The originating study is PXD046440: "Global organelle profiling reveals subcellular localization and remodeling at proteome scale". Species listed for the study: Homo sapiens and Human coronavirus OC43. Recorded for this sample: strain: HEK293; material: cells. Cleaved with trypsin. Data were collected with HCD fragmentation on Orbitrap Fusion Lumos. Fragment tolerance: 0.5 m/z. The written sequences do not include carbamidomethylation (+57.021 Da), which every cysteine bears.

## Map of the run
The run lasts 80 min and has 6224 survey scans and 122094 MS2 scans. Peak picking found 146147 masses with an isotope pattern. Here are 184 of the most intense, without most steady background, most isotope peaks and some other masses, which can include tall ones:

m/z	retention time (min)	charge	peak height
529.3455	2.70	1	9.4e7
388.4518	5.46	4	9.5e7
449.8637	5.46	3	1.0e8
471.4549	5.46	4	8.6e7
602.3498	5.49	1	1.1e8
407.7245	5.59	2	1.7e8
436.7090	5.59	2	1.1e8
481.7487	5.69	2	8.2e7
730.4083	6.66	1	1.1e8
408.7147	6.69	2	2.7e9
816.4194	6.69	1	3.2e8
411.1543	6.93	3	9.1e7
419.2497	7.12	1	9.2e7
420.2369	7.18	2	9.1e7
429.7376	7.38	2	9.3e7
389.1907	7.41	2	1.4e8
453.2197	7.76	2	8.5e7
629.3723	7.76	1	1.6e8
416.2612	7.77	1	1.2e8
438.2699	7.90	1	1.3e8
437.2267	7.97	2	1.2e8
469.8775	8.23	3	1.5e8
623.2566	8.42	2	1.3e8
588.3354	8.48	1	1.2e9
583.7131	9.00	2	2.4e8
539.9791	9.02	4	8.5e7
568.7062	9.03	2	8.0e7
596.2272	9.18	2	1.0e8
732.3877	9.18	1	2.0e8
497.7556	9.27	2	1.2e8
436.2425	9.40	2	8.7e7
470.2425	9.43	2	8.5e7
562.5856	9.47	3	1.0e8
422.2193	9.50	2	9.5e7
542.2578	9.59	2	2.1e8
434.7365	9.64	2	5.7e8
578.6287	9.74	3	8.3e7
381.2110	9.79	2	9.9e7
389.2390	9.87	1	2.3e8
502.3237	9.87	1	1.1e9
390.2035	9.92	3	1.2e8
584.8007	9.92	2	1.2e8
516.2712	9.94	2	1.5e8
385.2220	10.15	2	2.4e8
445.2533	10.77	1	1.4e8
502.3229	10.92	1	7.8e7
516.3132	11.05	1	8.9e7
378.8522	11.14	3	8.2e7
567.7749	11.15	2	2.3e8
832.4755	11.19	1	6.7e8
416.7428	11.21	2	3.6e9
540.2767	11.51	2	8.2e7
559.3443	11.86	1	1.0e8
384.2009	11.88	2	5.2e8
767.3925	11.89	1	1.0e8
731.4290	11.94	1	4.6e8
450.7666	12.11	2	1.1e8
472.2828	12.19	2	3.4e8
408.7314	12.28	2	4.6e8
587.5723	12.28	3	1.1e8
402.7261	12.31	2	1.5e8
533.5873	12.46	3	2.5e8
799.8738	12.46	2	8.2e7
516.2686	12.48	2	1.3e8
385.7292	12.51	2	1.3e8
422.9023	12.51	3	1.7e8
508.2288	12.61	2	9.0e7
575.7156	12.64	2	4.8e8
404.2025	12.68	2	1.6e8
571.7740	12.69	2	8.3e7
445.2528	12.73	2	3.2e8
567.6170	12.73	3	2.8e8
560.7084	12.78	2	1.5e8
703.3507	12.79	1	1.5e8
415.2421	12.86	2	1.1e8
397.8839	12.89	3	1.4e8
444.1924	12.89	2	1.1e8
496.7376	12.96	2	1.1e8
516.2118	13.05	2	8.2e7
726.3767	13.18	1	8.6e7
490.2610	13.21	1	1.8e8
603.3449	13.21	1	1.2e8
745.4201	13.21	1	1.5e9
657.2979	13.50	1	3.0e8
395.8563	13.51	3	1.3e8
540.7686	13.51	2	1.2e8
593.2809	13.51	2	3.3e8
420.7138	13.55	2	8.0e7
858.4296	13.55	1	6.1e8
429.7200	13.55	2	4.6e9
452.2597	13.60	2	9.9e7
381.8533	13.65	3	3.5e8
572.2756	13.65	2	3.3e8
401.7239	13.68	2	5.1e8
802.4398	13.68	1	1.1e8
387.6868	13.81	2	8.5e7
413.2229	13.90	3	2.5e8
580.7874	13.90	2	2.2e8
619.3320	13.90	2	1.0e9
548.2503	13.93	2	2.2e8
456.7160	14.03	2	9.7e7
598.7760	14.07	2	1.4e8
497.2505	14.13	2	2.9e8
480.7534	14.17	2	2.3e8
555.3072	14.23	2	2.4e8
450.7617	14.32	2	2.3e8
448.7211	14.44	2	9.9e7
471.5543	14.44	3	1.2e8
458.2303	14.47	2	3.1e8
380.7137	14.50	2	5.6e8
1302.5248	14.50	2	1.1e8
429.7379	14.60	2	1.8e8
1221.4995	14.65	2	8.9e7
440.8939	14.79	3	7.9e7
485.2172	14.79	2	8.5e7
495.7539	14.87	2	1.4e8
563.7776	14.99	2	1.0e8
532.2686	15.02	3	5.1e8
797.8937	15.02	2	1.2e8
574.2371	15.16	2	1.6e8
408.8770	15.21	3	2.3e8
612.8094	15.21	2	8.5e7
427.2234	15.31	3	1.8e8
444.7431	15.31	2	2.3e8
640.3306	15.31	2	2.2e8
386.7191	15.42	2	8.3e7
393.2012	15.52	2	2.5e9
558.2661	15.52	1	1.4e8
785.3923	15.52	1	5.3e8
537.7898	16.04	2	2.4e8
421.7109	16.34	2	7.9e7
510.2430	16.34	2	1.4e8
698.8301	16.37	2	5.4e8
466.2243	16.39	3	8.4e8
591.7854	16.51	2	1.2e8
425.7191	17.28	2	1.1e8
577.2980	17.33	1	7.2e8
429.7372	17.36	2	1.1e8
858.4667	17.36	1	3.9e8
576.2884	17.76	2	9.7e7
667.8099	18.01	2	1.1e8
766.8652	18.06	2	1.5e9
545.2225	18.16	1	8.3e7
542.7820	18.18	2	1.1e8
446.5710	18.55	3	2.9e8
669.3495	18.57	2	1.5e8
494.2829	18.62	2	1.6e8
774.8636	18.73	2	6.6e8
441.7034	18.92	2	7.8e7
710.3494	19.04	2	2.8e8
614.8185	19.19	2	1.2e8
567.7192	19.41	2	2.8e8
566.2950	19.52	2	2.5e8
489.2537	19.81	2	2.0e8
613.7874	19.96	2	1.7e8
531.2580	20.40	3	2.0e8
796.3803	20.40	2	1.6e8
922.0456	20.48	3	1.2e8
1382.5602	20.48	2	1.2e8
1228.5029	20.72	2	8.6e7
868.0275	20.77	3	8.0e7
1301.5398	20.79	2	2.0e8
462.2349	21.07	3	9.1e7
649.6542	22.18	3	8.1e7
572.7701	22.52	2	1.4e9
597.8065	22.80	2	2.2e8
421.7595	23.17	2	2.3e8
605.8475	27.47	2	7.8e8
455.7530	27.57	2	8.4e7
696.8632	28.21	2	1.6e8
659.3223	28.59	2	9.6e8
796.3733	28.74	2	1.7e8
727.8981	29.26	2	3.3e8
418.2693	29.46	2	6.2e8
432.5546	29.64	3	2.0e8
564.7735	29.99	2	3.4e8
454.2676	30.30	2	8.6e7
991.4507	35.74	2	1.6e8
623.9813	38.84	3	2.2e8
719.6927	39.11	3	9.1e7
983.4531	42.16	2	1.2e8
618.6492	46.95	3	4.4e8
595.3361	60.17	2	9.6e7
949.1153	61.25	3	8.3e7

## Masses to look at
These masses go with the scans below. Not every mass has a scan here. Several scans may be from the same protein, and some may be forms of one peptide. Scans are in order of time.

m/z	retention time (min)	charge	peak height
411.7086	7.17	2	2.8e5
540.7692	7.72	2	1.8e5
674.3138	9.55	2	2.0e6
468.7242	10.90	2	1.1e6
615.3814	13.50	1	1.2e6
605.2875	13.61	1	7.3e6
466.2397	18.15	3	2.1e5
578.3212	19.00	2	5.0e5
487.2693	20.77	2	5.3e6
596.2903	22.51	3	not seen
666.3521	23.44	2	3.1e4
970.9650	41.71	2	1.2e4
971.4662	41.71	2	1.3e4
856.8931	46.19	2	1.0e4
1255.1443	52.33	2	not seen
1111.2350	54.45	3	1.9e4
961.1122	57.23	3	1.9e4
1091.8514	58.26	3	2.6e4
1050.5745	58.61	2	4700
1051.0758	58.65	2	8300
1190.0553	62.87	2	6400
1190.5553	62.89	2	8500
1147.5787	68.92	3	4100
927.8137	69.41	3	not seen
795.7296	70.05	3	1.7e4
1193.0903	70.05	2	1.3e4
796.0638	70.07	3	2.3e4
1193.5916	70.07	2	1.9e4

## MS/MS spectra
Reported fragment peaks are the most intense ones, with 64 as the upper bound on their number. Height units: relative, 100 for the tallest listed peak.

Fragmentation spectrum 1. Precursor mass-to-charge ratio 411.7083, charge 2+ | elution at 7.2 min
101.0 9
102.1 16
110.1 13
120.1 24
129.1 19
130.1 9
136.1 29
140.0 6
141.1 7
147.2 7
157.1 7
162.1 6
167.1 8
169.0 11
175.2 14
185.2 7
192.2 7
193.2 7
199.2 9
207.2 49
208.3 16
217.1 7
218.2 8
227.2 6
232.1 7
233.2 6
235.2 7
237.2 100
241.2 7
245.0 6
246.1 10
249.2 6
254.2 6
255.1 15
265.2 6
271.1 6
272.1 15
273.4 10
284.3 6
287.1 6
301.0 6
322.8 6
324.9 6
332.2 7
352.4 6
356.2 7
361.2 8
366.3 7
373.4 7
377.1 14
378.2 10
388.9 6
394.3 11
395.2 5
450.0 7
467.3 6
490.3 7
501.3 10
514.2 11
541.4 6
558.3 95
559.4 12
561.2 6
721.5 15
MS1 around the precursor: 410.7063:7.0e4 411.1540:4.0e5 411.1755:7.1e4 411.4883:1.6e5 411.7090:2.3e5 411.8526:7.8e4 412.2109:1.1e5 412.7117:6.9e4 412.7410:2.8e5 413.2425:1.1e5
Ions assigned:
136.1	imm Y
157.1	y1-H2O
175.2	y1
237.2	a2
254.2	y2-H2O
255.1	y2-NH3
265.2	b2
272.1	y2
356.2	y3-NH3
361.2	y6++
501.3	y4
541.4	y5-NH3
558.3	y5
559.4	y5 13C
721.5	y6
Sequence: TYGQTPR (near certain)
Source protein: Lysosomal-trafficking regulator (LYST, Q99698)

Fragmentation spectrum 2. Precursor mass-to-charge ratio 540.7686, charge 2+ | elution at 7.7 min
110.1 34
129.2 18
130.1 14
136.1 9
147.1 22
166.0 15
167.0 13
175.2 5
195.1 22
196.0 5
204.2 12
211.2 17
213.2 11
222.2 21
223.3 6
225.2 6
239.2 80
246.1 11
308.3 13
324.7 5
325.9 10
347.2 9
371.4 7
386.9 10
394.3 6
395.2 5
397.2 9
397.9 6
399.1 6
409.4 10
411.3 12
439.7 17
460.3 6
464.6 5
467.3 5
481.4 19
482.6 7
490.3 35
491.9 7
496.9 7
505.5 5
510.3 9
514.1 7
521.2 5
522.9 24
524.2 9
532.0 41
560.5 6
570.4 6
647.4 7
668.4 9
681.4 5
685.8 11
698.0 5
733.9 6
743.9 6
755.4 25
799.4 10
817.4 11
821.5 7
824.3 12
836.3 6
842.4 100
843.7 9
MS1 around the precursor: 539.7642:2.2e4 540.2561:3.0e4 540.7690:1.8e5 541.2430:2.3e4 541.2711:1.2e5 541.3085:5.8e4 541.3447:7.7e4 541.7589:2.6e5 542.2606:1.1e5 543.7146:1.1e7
Ions assigned:
110.1	imm H
129.2	y1-H2O
147.1	y1
211.2	a2
239.2	b2
246.1	y2
347.2	y3
490.3	y9++
521.2	y5
532.0	precursor-H2O++
647.4	b6
668.4	y6
755.4	y7
817.4	b8-H2O
842.4	y8
Sequence: THSSFSSTVK (near certain)
Source protein: Lysosomal-trafficking regulator (LYST, Q99698)

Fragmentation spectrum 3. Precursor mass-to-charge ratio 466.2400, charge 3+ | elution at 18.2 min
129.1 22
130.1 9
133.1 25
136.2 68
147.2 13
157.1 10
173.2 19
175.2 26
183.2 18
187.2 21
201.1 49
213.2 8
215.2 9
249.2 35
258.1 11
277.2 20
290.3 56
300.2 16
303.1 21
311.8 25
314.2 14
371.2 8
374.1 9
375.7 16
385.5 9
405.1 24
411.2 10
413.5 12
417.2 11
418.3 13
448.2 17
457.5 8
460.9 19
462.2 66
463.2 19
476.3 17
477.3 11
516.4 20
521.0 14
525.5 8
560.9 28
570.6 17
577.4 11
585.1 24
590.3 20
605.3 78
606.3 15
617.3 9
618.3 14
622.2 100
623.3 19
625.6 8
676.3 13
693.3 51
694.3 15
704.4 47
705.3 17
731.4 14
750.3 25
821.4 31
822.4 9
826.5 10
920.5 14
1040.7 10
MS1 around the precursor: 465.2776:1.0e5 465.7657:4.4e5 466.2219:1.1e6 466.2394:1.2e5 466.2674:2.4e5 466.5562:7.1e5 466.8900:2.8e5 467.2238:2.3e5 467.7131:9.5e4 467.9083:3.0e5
Ions assigned:
129.1	b2++ or y1-H2O
147.2	y1
258.1	y2-H2O
311.8	b5++
375.7	b6++
405.1	y3
521.0	y8++
570.6	y9++
622.2	b5
623.3	b5 13C
750.3	b6
Sequence: KQVEHQLEEEK (likely)
Source protein: Golgin subfamily A member 8T (GOLGA8T, H3BQL2) (or a close relative), if the peptide is right

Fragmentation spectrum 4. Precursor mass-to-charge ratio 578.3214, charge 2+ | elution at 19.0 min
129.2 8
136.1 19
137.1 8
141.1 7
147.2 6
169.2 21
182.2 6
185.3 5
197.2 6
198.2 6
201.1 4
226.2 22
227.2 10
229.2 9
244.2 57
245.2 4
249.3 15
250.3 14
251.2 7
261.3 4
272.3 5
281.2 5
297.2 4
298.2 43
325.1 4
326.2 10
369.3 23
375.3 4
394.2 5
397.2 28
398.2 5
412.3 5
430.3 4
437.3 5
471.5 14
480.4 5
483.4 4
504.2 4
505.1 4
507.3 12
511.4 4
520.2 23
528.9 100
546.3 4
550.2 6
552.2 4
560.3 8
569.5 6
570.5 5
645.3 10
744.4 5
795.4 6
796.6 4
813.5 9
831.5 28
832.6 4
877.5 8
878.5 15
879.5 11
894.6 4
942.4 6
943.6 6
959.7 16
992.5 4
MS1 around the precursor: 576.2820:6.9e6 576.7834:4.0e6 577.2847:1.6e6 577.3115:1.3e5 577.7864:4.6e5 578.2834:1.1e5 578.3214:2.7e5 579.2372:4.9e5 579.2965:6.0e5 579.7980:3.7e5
Ions assigned:
129.2	y1-H2O
147.2	y1
169.2	a2
197.2	b2
226.2	y2-H2O
244.2	y2
297.2	a3
326.2	y3-NH3
430.3	y4
471.5	y9-H2O++
480.4	y9++
483.4	a5
511.4	b5
528.9	y10++
569.5	precursor-H2O++
645.3	y6
795.4	b8-H2O
813.5	b8
831.5	y8
832.6	y8 13C
894.6	b9-H2O
959.7	y9
992.5	b10-NH3
Sequence: VPQSVTNSVPK (near certain)
Source protein: Rho GTPase-activating protein 32 (ARHGAP32, A7KAX9)

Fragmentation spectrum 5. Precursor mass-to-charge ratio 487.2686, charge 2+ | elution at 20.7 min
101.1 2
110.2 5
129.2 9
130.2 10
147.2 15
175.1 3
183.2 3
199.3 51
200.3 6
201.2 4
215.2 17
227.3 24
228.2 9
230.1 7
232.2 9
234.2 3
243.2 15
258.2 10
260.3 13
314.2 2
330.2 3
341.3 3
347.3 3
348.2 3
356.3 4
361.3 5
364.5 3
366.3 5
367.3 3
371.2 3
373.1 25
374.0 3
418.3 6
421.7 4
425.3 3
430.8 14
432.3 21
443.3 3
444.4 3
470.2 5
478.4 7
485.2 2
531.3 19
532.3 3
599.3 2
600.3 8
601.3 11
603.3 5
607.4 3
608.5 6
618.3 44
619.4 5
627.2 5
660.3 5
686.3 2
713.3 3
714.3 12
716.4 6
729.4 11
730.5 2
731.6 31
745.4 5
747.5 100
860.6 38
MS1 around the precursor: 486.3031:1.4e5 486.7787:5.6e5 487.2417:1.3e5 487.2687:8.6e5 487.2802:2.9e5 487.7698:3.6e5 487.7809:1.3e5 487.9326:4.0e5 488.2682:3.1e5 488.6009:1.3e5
Ions assigned:
175.1	y1
215.2	a2
243.2	b2
314.2	b3
330.2	y3-NH3
347.3	y3
418.3	y4
425.3	b4-H2O
430.8	y8++
443.3	b4
531.3	y5
532.3	y5 13C
660.3	y6
714.3	y7-NH3
731.6	y7
860.6	y8
Sequence: LEAELATAR (likely); IEQNAASIK (long shot); ILESVAEGR (long shot)
The evidence is split between these peptides.

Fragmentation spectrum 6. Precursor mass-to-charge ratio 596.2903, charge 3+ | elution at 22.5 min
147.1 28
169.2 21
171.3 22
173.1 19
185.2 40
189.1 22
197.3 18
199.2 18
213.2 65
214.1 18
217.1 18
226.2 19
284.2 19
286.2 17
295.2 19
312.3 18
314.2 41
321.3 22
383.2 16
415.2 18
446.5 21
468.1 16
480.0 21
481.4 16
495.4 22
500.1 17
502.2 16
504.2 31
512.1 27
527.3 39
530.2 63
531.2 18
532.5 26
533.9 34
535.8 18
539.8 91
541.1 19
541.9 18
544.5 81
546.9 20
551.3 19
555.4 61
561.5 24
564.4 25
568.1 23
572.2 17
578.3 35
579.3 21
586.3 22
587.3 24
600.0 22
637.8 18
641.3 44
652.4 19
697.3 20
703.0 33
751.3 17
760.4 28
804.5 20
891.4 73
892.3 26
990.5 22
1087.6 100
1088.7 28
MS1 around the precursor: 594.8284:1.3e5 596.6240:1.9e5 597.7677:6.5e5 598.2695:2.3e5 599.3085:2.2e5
Ions assigned:
147.1	y1
171.3	b2
286.2	y3-NH3 or b6++
321.3	y6++
383.2	b4
446.5	y8++
504.2	y5
539.8	y15+++
544.5	y10++
641.3	y6
652.4	y12++
703.0	y13++
760.4	y14++
804.5	y7
891.4	y8
892.3	y8 13C
990.5	y9
1087.6	y10
1088.7	y10 13C
Sequence: GIPDTSEPVSYHNSGVK (near certain)
Source protein: Rho GTPase-activating protein 32 (ARHGAP32, A7KAX9)

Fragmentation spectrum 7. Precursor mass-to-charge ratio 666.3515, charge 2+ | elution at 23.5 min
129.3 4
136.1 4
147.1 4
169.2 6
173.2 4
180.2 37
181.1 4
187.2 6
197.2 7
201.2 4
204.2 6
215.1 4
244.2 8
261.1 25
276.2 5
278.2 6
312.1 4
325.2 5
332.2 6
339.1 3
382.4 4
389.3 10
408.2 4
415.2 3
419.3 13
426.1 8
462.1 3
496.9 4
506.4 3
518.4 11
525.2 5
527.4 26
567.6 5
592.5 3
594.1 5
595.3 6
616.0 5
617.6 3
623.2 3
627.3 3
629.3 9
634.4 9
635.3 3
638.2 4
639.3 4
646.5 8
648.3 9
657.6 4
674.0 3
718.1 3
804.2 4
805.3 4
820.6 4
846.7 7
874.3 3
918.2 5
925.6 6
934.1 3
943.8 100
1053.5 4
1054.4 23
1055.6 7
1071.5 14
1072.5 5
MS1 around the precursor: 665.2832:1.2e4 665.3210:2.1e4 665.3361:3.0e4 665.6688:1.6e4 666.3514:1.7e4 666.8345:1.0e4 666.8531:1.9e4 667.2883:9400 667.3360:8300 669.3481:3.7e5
Ions assigned:
129.3	y1-H2O
147.1	y1
187.2	y2-NH3
204.2	y2
261.1	b2
332.2	y3
389.3	b3
419.3	y4
518.4	y5
527.4	y10-H2O++
629.3	y6-NH3
646.5	y6
925.6	y9-H2O
943.8	y9
1071.5	y10
1072.5	y10 13C
Sequence: LM[+15.9949]QPSLQVSQGK (near certain)
Source protein: Glutathione S-transferase LANCL1 (LANCL1, O43813)

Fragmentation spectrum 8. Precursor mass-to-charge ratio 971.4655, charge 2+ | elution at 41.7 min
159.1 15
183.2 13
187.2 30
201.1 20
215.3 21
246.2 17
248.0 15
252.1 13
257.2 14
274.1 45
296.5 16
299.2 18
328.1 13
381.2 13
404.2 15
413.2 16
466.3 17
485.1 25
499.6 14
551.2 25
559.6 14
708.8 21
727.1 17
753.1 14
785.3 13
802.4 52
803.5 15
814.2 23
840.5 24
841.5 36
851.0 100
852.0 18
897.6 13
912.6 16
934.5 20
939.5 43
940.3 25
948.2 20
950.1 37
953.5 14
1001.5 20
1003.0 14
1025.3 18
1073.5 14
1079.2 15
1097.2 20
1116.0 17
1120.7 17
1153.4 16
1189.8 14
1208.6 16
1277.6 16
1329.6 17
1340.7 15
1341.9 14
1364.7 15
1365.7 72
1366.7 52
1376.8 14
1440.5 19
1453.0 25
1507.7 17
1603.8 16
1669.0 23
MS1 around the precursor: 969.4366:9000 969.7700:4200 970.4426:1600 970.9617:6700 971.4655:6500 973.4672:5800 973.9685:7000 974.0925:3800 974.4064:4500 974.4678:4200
Ions assigned:
246.2	a2
274.1	b2
551.2	y5
727.1	y14++
840.5	y8
939.5	y9
940.3	y9 13C
1365.7	y13
1366.7	y13 13C
1669.0	y16
Sequence: LCSESPDN[+0.9840]VVSTTGFSIK (toss-up); LCSESPDNVVSTTGFSIK selected as M+1 (long shot)
The 1 Da shift has two readings: isotope or deamidation.
Source protein: ADP-ribosylation factor-like protein 15 (ARL15, Q9NXU5), if the peptide is right

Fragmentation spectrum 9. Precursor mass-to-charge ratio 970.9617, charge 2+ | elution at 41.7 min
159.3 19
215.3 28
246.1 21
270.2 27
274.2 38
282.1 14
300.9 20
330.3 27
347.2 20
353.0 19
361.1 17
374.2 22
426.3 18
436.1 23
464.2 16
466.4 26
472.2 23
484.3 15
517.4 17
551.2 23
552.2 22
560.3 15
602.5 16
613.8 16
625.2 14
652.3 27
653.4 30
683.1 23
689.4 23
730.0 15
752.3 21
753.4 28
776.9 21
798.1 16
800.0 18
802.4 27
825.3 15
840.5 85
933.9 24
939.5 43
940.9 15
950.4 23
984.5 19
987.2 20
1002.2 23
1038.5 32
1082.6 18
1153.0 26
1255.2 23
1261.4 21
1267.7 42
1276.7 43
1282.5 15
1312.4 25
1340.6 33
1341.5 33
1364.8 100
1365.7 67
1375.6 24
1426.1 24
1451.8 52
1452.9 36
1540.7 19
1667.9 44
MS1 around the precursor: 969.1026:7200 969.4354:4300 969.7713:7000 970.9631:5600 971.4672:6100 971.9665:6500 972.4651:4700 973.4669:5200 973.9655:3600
Ions assigned:
246.1	a2
274.2	b2
330.3	y3-NH3
347.2	y3
361.1	b3
472.2	b4-H2O
551.2	y5
652.3	y6
683.1	y13++
753.4	y7
840.5	y8
939.5	y9
984.5	b9-H2O
1038.5	y10
1267.7	y12
1364.8	y13
1365.7	y13 13C
1451.8	y14
1452.9	y14 13C
1667.9	y16
Sequence: LCSESPDNVVSTTGFSIK (near certain)
Source protein: ADP-ribosylation factor-like protein 15 (ARL15, Q9NXU5)

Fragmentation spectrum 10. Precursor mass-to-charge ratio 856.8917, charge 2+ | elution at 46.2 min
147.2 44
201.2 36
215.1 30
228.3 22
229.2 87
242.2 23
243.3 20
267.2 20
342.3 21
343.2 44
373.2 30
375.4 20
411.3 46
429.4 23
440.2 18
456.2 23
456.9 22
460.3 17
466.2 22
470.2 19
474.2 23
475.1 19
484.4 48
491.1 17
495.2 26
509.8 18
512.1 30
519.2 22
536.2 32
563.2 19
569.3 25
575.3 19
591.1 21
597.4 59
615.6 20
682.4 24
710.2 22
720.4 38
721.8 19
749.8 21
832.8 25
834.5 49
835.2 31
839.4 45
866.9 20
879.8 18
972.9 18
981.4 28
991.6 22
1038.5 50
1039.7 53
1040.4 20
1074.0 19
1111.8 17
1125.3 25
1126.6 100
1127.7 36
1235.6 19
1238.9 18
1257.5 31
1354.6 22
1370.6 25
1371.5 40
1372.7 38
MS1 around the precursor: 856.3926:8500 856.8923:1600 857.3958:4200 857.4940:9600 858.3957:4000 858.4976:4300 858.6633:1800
Ions assigned:
147.2	y1
201.2	a2
229.2	b2
242.2	y2-H2O
342.3	b3
375.4	y3
456.2	b4
569.3	b5-H2O
591.1	y5
720.4	y6
834.5	y7
981.4	y8
1038.5	y9
1125.3	y10
1370.6	y12
Sequence: IDINMSGFNETDDLK selected as M+1 (long shot); IDINMSGFN[+0.9840]ETDDLK (long shot); IDIN[+0.9840]MSGFNETDDLK (long shot)
Source protein: Plastin-3 (PLS3, P13797), if the peptide is right

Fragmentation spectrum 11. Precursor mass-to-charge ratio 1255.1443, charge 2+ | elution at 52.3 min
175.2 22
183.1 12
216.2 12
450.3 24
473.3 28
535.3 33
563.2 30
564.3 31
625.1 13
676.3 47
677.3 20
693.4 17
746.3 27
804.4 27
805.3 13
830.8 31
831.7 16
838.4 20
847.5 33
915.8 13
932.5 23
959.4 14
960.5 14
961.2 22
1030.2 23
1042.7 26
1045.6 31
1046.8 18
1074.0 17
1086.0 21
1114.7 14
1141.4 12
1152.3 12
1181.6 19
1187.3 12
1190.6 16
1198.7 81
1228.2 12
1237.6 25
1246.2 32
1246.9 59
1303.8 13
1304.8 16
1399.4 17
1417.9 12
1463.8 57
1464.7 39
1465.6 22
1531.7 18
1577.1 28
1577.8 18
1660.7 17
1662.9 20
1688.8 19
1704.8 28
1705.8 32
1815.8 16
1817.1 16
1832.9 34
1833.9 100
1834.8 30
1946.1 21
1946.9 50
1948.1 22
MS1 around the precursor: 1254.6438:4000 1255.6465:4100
Ions assigned:
175.2	y1
183.1	a2
473.3	y4
535.3	a5
563.2	b5
676.3	b6
677.3	b6 13C
746.3	y7
804.4	b7
805.3	b7 13C
847.5	y8
932.5	b8
1045.6	b9
1046.8	b9 13C
1303.8	y12
1463.8	y13
1464.7	y13 13C
1531.7	b13-NH3
1704.8	y15
1705.8	y15 13C
1815.8	y16-NH3
1832.9	y16
1946.1	y17
Sequence: IPQSHIQQICETILTSGENLAR selected as M+1 (long shot)
Source protein: Glutathione S-transferase LANCL1 (LANCL1, O43813), if the peptide is right

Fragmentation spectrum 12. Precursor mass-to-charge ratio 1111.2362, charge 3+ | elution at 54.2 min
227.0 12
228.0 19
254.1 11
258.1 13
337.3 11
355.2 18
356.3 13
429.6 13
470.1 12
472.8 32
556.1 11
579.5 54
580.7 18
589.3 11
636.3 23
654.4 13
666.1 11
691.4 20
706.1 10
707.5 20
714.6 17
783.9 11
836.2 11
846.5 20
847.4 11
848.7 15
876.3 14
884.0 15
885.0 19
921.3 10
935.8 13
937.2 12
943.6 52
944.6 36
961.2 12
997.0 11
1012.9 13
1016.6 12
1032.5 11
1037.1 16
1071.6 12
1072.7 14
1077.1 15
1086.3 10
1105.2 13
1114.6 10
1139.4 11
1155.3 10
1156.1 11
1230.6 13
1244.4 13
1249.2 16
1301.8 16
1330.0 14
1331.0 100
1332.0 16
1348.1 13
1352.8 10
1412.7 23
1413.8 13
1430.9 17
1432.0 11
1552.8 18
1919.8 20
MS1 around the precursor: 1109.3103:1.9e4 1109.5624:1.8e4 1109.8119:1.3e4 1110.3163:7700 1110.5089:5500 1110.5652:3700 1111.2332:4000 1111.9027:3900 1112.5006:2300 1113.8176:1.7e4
Ions assigned:
228.0	b2
254.1	y2-H2O
472.8	y9++
579.5	y5
707.5	y13++
846.5	y8
847.4	y8 13C
943.6	y9
944.6	y9 13C
1072.7	y10
1105.2	precursor-H2O+++
1156.1	y21++
1331.0	y24++
1430.9	y26++
1552.8	y28++
Sequence: VQEDEAPPRPPLPELYSPEDQ[+0.9840]PPAVPPLPR (long shot)
Source protein: a variant or close relative of Pleckstrin homology domain-containing family A member 7 (PLEKHA7, Q6IQ23), if the peptide is right

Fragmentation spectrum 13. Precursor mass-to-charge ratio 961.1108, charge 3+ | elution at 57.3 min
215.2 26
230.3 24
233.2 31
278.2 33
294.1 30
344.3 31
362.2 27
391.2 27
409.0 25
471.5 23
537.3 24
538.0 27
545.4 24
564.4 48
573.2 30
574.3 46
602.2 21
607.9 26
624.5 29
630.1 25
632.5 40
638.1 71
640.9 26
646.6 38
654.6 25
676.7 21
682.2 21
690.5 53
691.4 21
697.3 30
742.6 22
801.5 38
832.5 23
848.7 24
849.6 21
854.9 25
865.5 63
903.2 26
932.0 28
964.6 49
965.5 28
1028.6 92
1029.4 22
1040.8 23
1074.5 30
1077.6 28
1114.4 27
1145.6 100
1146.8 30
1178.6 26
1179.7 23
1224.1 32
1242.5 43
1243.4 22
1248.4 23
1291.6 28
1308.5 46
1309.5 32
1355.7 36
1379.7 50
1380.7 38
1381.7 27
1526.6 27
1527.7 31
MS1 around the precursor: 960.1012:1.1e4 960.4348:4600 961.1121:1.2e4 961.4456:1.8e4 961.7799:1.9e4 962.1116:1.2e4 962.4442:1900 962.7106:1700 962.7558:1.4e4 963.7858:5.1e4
Ions assigned:
278.2	b3
294.1	y2
391.2	b4 or y3-H2O
537.3	y4
538.0	b11++
573.2	b12++
654.6	b13++
690.5	b14++
832.5	b8
865.5	y7
1028.6	y8
1029.4	y8 13C
1074.5	b11
1145.6	b12
1146.8	b12 13C
1242.5	y10
1243.4	y10 13C
1308.5	b13
1309.5	b13 13C
1355.7	y11
1379.7	b14
1380.7	b14 13C
1526.6	b15
1527.7	b15 13C
Sequence: GYGLCHGSAGNAYAFLTLYNLTQDM[+15.9949]K (near certain)
Source protein: Glutathione S-transferase LANCL1 (LANCL1, O43813)

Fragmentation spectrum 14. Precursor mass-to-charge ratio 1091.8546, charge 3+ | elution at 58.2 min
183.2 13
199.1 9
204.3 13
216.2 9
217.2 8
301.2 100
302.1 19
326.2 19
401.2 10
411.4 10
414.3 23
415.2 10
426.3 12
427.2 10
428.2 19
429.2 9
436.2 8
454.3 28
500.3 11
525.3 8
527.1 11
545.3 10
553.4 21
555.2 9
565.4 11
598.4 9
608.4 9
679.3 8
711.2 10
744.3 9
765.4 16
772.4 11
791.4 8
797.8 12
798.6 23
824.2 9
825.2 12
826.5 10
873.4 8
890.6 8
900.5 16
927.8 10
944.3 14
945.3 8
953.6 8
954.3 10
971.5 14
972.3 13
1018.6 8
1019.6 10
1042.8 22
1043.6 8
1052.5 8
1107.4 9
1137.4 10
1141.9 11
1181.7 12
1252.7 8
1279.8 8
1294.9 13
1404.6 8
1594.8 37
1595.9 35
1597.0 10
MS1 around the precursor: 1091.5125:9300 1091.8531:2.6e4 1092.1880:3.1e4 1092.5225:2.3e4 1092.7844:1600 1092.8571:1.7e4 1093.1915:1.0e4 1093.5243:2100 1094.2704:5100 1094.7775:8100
Ions assigned:
199.1	b2-NH3
204.3	y2
216.2	b2
301.2	y3
414.3	y4
428.2	b4-H2O
525.3	y5-H2O
545.3	b5
598.4	b6-H2O
744.3	b7
873.4	b8
900.5	y8
944.3	b9
945.3	b9 13C
953.6	y9-H2O
971.5	y9
1019.6	y19++
1107.4	b10 or b20-H2O++
1594.8	y15
1595.9	y15 13C
Sequence: TNETVAQEAYESEVQPLDQVAAEEVELPGK (near certain)
Source protein: Rho GTPase-activating protein 32 (ARHGAP32, A7KAX9)

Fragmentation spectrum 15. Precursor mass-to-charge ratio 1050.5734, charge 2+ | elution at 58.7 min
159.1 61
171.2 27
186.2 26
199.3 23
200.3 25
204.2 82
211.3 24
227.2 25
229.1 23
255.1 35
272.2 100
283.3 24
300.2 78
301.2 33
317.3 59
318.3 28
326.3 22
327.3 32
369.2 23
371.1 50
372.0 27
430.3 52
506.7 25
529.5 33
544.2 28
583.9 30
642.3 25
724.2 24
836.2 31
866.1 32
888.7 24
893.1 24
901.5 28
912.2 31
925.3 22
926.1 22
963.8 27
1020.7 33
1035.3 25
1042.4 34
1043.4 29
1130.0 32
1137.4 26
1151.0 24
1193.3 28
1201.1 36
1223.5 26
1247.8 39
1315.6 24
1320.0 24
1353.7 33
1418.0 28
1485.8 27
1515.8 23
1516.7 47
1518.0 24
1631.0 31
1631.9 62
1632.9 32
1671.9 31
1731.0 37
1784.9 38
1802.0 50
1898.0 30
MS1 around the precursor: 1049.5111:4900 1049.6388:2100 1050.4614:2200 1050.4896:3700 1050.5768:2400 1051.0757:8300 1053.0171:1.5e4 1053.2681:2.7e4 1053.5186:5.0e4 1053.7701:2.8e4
Ions assigned:
186.2	y2-H2O
204.2	y2
272.2	a2
300.2	b2
317.3	y3
371.1	b3
430.3	y4
529.5	y5
836.2	b14++
1042.4	precursor-NH3++
1515.8	y13
1631.0	y14
Sequence: WLAVDYENVRPDIVLLGK (near certain)
Source protein: Ornithine aminotransferase, mitochondrial (OAT, P04181)

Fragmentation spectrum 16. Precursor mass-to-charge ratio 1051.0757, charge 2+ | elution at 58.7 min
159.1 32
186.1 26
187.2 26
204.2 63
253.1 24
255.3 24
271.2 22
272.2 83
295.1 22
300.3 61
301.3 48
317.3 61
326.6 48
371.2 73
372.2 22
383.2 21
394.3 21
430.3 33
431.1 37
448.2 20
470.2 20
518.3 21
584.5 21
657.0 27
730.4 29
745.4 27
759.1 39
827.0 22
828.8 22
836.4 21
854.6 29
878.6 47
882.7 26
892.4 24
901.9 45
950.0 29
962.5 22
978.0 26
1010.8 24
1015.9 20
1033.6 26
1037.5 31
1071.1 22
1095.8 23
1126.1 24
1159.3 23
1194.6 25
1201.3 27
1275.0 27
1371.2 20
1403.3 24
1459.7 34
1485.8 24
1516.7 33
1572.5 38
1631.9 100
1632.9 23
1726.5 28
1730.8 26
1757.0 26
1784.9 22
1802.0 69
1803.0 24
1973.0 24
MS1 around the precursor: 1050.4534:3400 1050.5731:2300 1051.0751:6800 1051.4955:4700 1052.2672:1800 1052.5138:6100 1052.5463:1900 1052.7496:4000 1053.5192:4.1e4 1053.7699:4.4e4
Relative to scan 15, the neutral mass is about 1.00 Da heavier. Recurring here: scan 15's b2, b3, y2, y3 and y4.
Ions assigned:
186.1	y2-H2O
204.2	y2
272.2	a2
300.3	b2
317.3	y3
371.2	b3
372.2	b3 13C
430.3	y4
470.2	b4
730.4	b6-H2O
759.1	y13++
836.4	b14++ or y8-H2O
854.6	y8
901.9	y16++
1010.8	y9
1459.7	b12
1516.7	y13
1631.9	y14
1632.9	y14 13C
1757.0	a15
1784.9	b15
1802.0	y16
1803.0	y16 13C
Sequence: WLAVDYEN[+0.9840]VRPDIVLLGK (likely)
Source protein: Ornithine aminotransferase, mitochondrial (OAT, P04181), if the peptide is right

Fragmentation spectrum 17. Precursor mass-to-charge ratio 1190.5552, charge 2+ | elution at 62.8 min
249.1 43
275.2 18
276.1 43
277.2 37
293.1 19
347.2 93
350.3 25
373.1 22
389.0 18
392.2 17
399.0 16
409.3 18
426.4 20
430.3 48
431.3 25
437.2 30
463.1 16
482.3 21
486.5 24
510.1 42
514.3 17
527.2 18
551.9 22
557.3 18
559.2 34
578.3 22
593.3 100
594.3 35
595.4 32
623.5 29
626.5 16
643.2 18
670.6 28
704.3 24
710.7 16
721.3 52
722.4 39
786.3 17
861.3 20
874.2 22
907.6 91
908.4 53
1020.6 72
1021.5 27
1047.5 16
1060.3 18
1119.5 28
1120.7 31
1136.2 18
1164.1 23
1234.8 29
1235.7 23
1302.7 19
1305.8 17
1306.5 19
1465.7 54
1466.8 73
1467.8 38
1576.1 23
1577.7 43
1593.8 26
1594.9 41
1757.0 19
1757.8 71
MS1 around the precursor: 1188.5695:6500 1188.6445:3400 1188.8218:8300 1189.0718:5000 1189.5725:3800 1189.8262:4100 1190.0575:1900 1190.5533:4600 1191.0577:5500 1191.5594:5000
Ions assigned:
249.1	a2
373.1	y3
409.3	a3
430.3	y4
437.2	b3
593.3	y5
594.3	y5 13C
704.3	y6-NH3
721.3	y6
786.3	b6
907.6	y7
908.4	y7 13C
1020.6	y8
1021.5	y8 13C
1119.5	y9
1234.8	y10
1235.7	y10 13C
1305.8	y11
1465.7	y12
1593.8	y13
1757.0	y14
Sequence: YLCDAYQCADVIWQYGLLK selected as M+1 (toss-up); YLCDAYQ[+0.9840]CADVIWQYGLLK (long shot); YLCDAYQCADVIWQ[+0.9840]YGLLK (long shot)
Source protein: Glutathione S-transferase LANCL1 (LANCL1, O43813)

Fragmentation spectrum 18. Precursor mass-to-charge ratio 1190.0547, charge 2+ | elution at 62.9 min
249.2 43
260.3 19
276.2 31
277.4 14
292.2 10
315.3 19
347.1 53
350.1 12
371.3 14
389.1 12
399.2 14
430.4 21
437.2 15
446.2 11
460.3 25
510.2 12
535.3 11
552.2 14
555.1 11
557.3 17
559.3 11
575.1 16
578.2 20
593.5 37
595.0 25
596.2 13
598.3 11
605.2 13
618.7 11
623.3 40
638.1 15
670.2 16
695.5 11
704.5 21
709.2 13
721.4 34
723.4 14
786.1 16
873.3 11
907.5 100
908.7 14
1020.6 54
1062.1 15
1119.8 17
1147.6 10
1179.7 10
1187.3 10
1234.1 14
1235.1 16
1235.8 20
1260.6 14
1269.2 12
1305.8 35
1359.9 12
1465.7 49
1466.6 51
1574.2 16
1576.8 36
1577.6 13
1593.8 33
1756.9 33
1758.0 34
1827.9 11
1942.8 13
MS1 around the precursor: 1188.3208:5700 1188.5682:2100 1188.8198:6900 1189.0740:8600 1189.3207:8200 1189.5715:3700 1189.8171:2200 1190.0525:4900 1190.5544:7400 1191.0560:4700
Ions assigned:
249.2	a2
260.3	y2
430.4	y4
437.2	b3
535.3	b4-NH3
552.2	b4
593.5	y5
605.2	b5-H2O
623.3	b5
704.5	y6-NH3
721.4	y6
907.5	y7
1020.6	y8
1119.8	y9
1260.6	b10
1305.8	y11
1465.7	y12
1466.6	y12 13C
1593.8	y13
1756.9	y14
1758.0	y14 13C
1827.9	y15
1942.8	y16
Sequence: YLCDAYQCADVIWQYGLLK (near certain)
Source protein: Glutathione S-transferase LANCL1 (LANCL1, O43813)

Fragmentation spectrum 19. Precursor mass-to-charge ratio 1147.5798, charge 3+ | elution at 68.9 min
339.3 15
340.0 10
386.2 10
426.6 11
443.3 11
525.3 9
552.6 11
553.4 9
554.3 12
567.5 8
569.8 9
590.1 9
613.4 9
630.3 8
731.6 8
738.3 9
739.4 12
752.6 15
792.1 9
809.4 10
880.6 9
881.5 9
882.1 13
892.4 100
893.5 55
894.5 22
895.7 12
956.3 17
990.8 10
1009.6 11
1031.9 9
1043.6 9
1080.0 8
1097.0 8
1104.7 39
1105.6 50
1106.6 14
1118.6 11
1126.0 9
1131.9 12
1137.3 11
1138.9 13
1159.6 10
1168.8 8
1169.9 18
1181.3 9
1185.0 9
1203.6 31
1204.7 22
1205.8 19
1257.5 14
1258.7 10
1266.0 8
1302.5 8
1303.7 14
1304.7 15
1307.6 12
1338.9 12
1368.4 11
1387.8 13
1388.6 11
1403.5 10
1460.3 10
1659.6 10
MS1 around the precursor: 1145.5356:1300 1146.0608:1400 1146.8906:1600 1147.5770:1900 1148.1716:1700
Ions assigned:
525.3	b5
738.3	y6
739.4	b7
881.5	b9
892.4	y8
893.5	y8 13C
1104.7	y10
1159.6	b11
1203.6	y11
1204.7	y11 13C
1302.5	y12
1387.8	b13
1388.6	b13 13C
Sequence: ALQDPN[+0.9840]VAAFMVEPIQGEAGVVVPDPGYLMGVR (long shot); ALQ[+0.9840]DPNVAAFMVEPIQGEAGVVVPDPGYLMGVR (long shot); ALQDPNVAAFMVEPIQGEAGVVVPDPGYLMGVR[+0.9840] (long shot)
The fragments leave the site open.
Source protein: Ornithine aminotransferase, mitochondrial (OAT, P04181), if the peptide is right

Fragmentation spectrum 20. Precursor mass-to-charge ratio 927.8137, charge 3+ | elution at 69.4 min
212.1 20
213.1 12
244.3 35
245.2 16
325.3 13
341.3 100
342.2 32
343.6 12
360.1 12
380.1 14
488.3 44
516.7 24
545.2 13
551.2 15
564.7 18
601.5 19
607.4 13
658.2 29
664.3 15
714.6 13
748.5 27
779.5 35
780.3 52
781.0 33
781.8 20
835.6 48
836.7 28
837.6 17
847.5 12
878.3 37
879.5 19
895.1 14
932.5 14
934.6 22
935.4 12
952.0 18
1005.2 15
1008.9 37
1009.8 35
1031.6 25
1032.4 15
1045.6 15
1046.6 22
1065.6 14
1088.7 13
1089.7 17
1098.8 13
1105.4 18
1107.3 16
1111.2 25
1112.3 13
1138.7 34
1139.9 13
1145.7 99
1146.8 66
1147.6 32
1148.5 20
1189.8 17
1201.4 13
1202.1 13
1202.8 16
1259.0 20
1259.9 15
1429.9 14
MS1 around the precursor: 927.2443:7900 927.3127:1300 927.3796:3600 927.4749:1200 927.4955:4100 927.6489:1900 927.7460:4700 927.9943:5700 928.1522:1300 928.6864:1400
Ions assigned:
341.3	b4-H2O
779.5	y13++
934.6	y8
Sequence: SASLISQAEHSLKENDHARFLQTAK (toss-up)

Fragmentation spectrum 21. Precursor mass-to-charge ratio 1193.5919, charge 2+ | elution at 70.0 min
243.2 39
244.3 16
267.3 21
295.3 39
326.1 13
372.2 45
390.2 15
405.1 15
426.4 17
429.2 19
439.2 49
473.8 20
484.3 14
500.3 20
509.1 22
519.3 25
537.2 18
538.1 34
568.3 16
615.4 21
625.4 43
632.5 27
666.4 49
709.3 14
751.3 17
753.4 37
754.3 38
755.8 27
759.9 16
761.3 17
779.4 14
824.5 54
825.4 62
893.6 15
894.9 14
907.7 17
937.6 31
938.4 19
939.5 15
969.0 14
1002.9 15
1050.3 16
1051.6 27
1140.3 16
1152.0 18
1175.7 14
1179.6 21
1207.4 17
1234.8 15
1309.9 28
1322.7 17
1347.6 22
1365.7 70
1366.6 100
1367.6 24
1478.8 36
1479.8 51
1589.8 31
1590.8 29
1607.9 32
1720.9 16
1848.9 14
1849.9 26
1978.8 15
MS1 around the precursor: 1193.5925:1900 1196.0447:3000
Ions assigned:
267.3	a2
295.3	b2
390.2	b3-H2O
439.2	y3
519.3	b4-H2O
537.2	b4
568.3	y4
625.4	y5
666.4	b5
754.3	y6
761.3	b6-H2O
779.4	b6
825.4	y7
907.7	b7
1051.6	y9
1309.9	y11
1366.6	y12
1367.6	y12 13C
1479.8	y13
1607.9	y14
1720.9	y15
1849.9	y16
1978.8	y17
Sequence: FFLEEIQLGEELLAQ[+0.9840]GEYEK (toss-up); FFLEEIQLGEELLAQGEYEK selected as M+1 (long shot); FFLEEIQ[+0.9840]LGEELLAQGEYEK (long shot)
Source protein: Mitochondrial import receptor subunit TOM20 homolog (TOMM20, Q15388)

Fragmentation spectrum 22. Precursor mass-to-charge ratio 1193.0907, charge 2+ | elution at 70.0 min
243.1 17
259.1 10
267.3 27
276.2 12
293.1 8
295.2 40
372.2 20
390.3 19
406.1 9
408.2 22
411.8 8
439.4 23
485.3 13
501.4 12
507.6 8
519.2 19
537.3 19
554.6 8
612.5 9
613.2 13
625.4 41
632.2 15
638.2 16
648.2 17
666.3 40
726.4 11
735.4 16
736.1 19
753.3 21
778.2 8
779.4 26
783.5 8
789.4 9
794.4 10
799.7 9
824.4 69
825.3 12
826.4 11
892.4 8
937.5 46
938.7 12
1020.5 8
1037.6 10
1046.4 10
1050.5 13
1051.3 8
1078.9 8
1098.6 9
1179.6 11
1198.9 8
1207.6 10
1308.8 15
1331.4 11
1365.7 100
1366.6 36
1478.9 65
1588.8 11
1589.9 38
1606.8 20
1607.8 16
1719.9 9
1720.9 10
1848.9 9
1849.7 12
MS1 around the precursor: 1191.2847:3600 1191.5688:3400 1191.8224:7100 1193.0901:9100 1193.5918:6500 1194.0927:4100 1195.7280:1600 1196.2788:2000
Ions assigned:
259.1	y2-NH3
267.3	a2
276.2	y2
295.2	b2
390.3	b3-H2O
408.2	b3
439.4	y3
519.2	b4-H2O
537.3	b4
625.4	y5
648.2	b5-H2O
666.3	b5
735.4	y6-H2O
753.3	y6
779.4	b6
824.4	y7
825.3	y7 13C
937.5	y8
938.7	y8 13C
1020.5	b8
1046.4	y18++
1050.5	y9
1179.6	y10
1308.8	y11
1365.7	y12
1366.6	y12 13C
1478.9	y13
1588.8	y14-H2O
1589.9	y14-NH3
1606.8	y14
1607.8	y14 13C
1719.9	y15
1720.9	y15 13C
1848.9	y16
Sequence: FFLEEIQLGEELLAQGEYEK (near certain)
Source protein: Mitochondrial import receptor subunit TOM20 homolog (TOMM20, Q15388)

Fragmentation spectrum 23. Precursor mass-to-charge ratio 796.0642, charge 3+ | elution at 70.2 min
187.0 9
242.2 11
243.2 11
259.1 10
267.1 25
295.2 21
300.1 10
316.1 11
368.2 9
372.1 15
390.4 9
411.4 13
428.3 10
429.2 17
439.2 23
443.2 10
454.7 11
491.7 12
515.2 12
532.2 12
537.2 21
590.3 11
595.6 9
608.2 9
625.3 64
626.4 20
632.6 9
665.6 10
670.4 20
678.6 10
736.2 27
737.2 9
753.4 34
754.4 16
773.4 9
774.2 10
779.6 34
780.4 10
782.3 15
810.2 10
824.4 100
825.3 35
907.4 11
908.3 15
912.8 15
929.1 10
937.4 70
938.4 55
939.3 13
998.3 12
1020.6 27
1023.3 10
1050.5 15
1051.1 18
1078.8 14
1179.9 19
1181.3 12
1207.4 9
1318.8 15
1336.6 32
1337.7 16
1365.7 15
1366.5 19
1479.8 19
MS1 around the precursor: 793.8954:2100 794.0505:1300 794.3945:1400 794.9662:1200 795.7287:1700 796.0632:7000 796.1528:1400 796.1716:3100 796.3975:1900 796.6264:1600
Ions assigned:
259.1	y2-NH3
267.1	a2
295.2	b2
390.4	b3-H2O or b6++
439.2	y3
537.2	b4
590.3	y10++
608.2	y5-NH3
625.3	y5
626.4	y5 13C
753.4	y6
754.4	y6 13C
779.6	b6
780.4	b6 13C
824.4	y7
825.3	y7 13C
907.4	b7
937.4	y8
1020.6	b8
1050.5	y9
1365.7	y12
Sequence: FFLEEIQLGEELLAQGEYEK selected as M+1 (likely); FFLEEIQ[+0.9840]LGEELLAQGEYEK (long shot)
The 1 Da shift has two readings: isotope or deamidation.
Source protein: Mitochondrial import receptor subunit TOM20 homolog (TOMM20, Q15388)

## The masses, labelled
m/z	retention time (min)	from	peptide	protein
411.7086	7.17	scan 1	TYGQTPR	LYST
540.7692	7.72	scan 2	THSSFSSTVK	LYST
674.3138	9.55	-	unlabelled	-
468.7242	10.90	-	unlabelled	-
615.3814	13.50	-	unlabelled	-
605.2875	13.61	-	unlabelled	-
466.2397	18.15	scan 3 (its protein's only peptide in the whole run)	KQVEHQLEEEK (uncertain)	GOLGA8T (or a close relative), if the peptide is right (rests on one peptide)
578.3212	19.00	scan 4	VPQSVTNSVPK	ARHGAP32
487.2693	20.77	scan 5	LEAELATAR (uncertain)	-
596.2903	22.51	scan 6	GIPDTSEPVSYHNSGVK	ARHGAP32
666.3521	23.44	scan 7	LM[+15.9949]QPSLQVSQGK	LANCL1
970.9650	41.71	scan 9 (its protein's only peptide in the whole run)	LCSESPDNVVSTTGFSIK	ARL15 (rests on one peptide)
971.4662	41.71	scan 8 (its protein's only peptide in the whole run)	LCSESPDN[+0.9840]VVSTTGFSIK (uncertain)	ARL15, if the peptide is right (rests on one peptide)
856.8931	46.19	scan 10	IDINMSGFNETDDLK selected as M+1 (only a guess)	PLS3, if the peptide is right
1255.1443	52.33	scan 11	IPQSHIQQICETILTSGENLAR selected as M+1 (only a guess)	LANCL1, if the peptide is right
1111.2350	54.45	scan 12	VQEDEAPPRPPLPELYSPEDQ[+0.9840]PPAVPPLPR (only a guess)	a variant or close relative of PLEKHA7, if the peptide is right
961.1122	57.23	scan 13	GYGLCHGSAGNAYAFLTLYNLTQDM[+15.9949]K	LANCL1
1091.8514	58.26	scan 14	TNETVAQEAYESEVQPLDQVAAEEVELPGK	ARHGAP32
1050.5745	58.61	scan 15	WLAVDYENVRPDIVLLGK	OAT
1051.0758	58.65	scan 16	WLAVDYEN[+0.9840]VRPDIVLLGK (uncertain)	OAT, if the peptide is right
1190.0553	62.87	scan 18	YLCDAYQCADVIWQYGLLK	LANCL1
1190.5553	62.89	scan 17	YLCDAYQCADVIWQYGLLK selected as M+1 (modification uncertain)	LANCL1
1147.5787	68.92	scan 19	ALQDPN[+0.9840]VAAFMVEPIQGEAGVVVPDPGYLMGVR (only a guess)	OAT, if the peptide is right
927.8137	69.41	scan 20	SASLISQAEHSLKENDHARFLQTAK (uncertain)	-
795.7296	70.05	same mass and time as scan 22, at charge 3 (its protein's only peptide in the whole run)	FFLEEIQLGEELLAQGEYEK	TOMM20 (rests on one peptide)
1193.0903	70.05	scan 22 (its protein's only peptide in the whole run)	FFLEEIQLGEELLAQGEYEK	TOMM20 (rests on one peptide)
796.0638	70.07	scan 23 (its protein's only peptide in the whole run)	FFLEEIQLGEELLAQGEYEK selected as M+1 (uncertain)	TOMM20 (rests on one peptide)
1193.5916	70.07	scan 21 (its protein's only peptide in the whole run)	FFLEEIQLGEELLAQ[+0.9840]GEYEK (modification uncertain)	TOMM20 (rests on one peptide)

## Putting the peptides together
- Scans 1 and 2: 2 peptides of Lysosomal-trafficking regulator (LYST, Q99698). These scans cover residues 2997-3006 and 3406-3412 of its 3801 residues.
- Scans 4, 6 and 14: 3 peptides of Rho GTPase-activating protein 32 (ARHGAP32, A7KAX9). These scans cover residues 323-333, 961-990 and 1910-1926 of its 2087 residues.
- Scans 7, 13, 17 and 18: 3 peptides of Glutathione S-transferase LANCL1 (LANCL1, O43813). These scans cover residues 228-239, 298-316 and 318-343 of its 399 residues. Scan 11 may belong here too.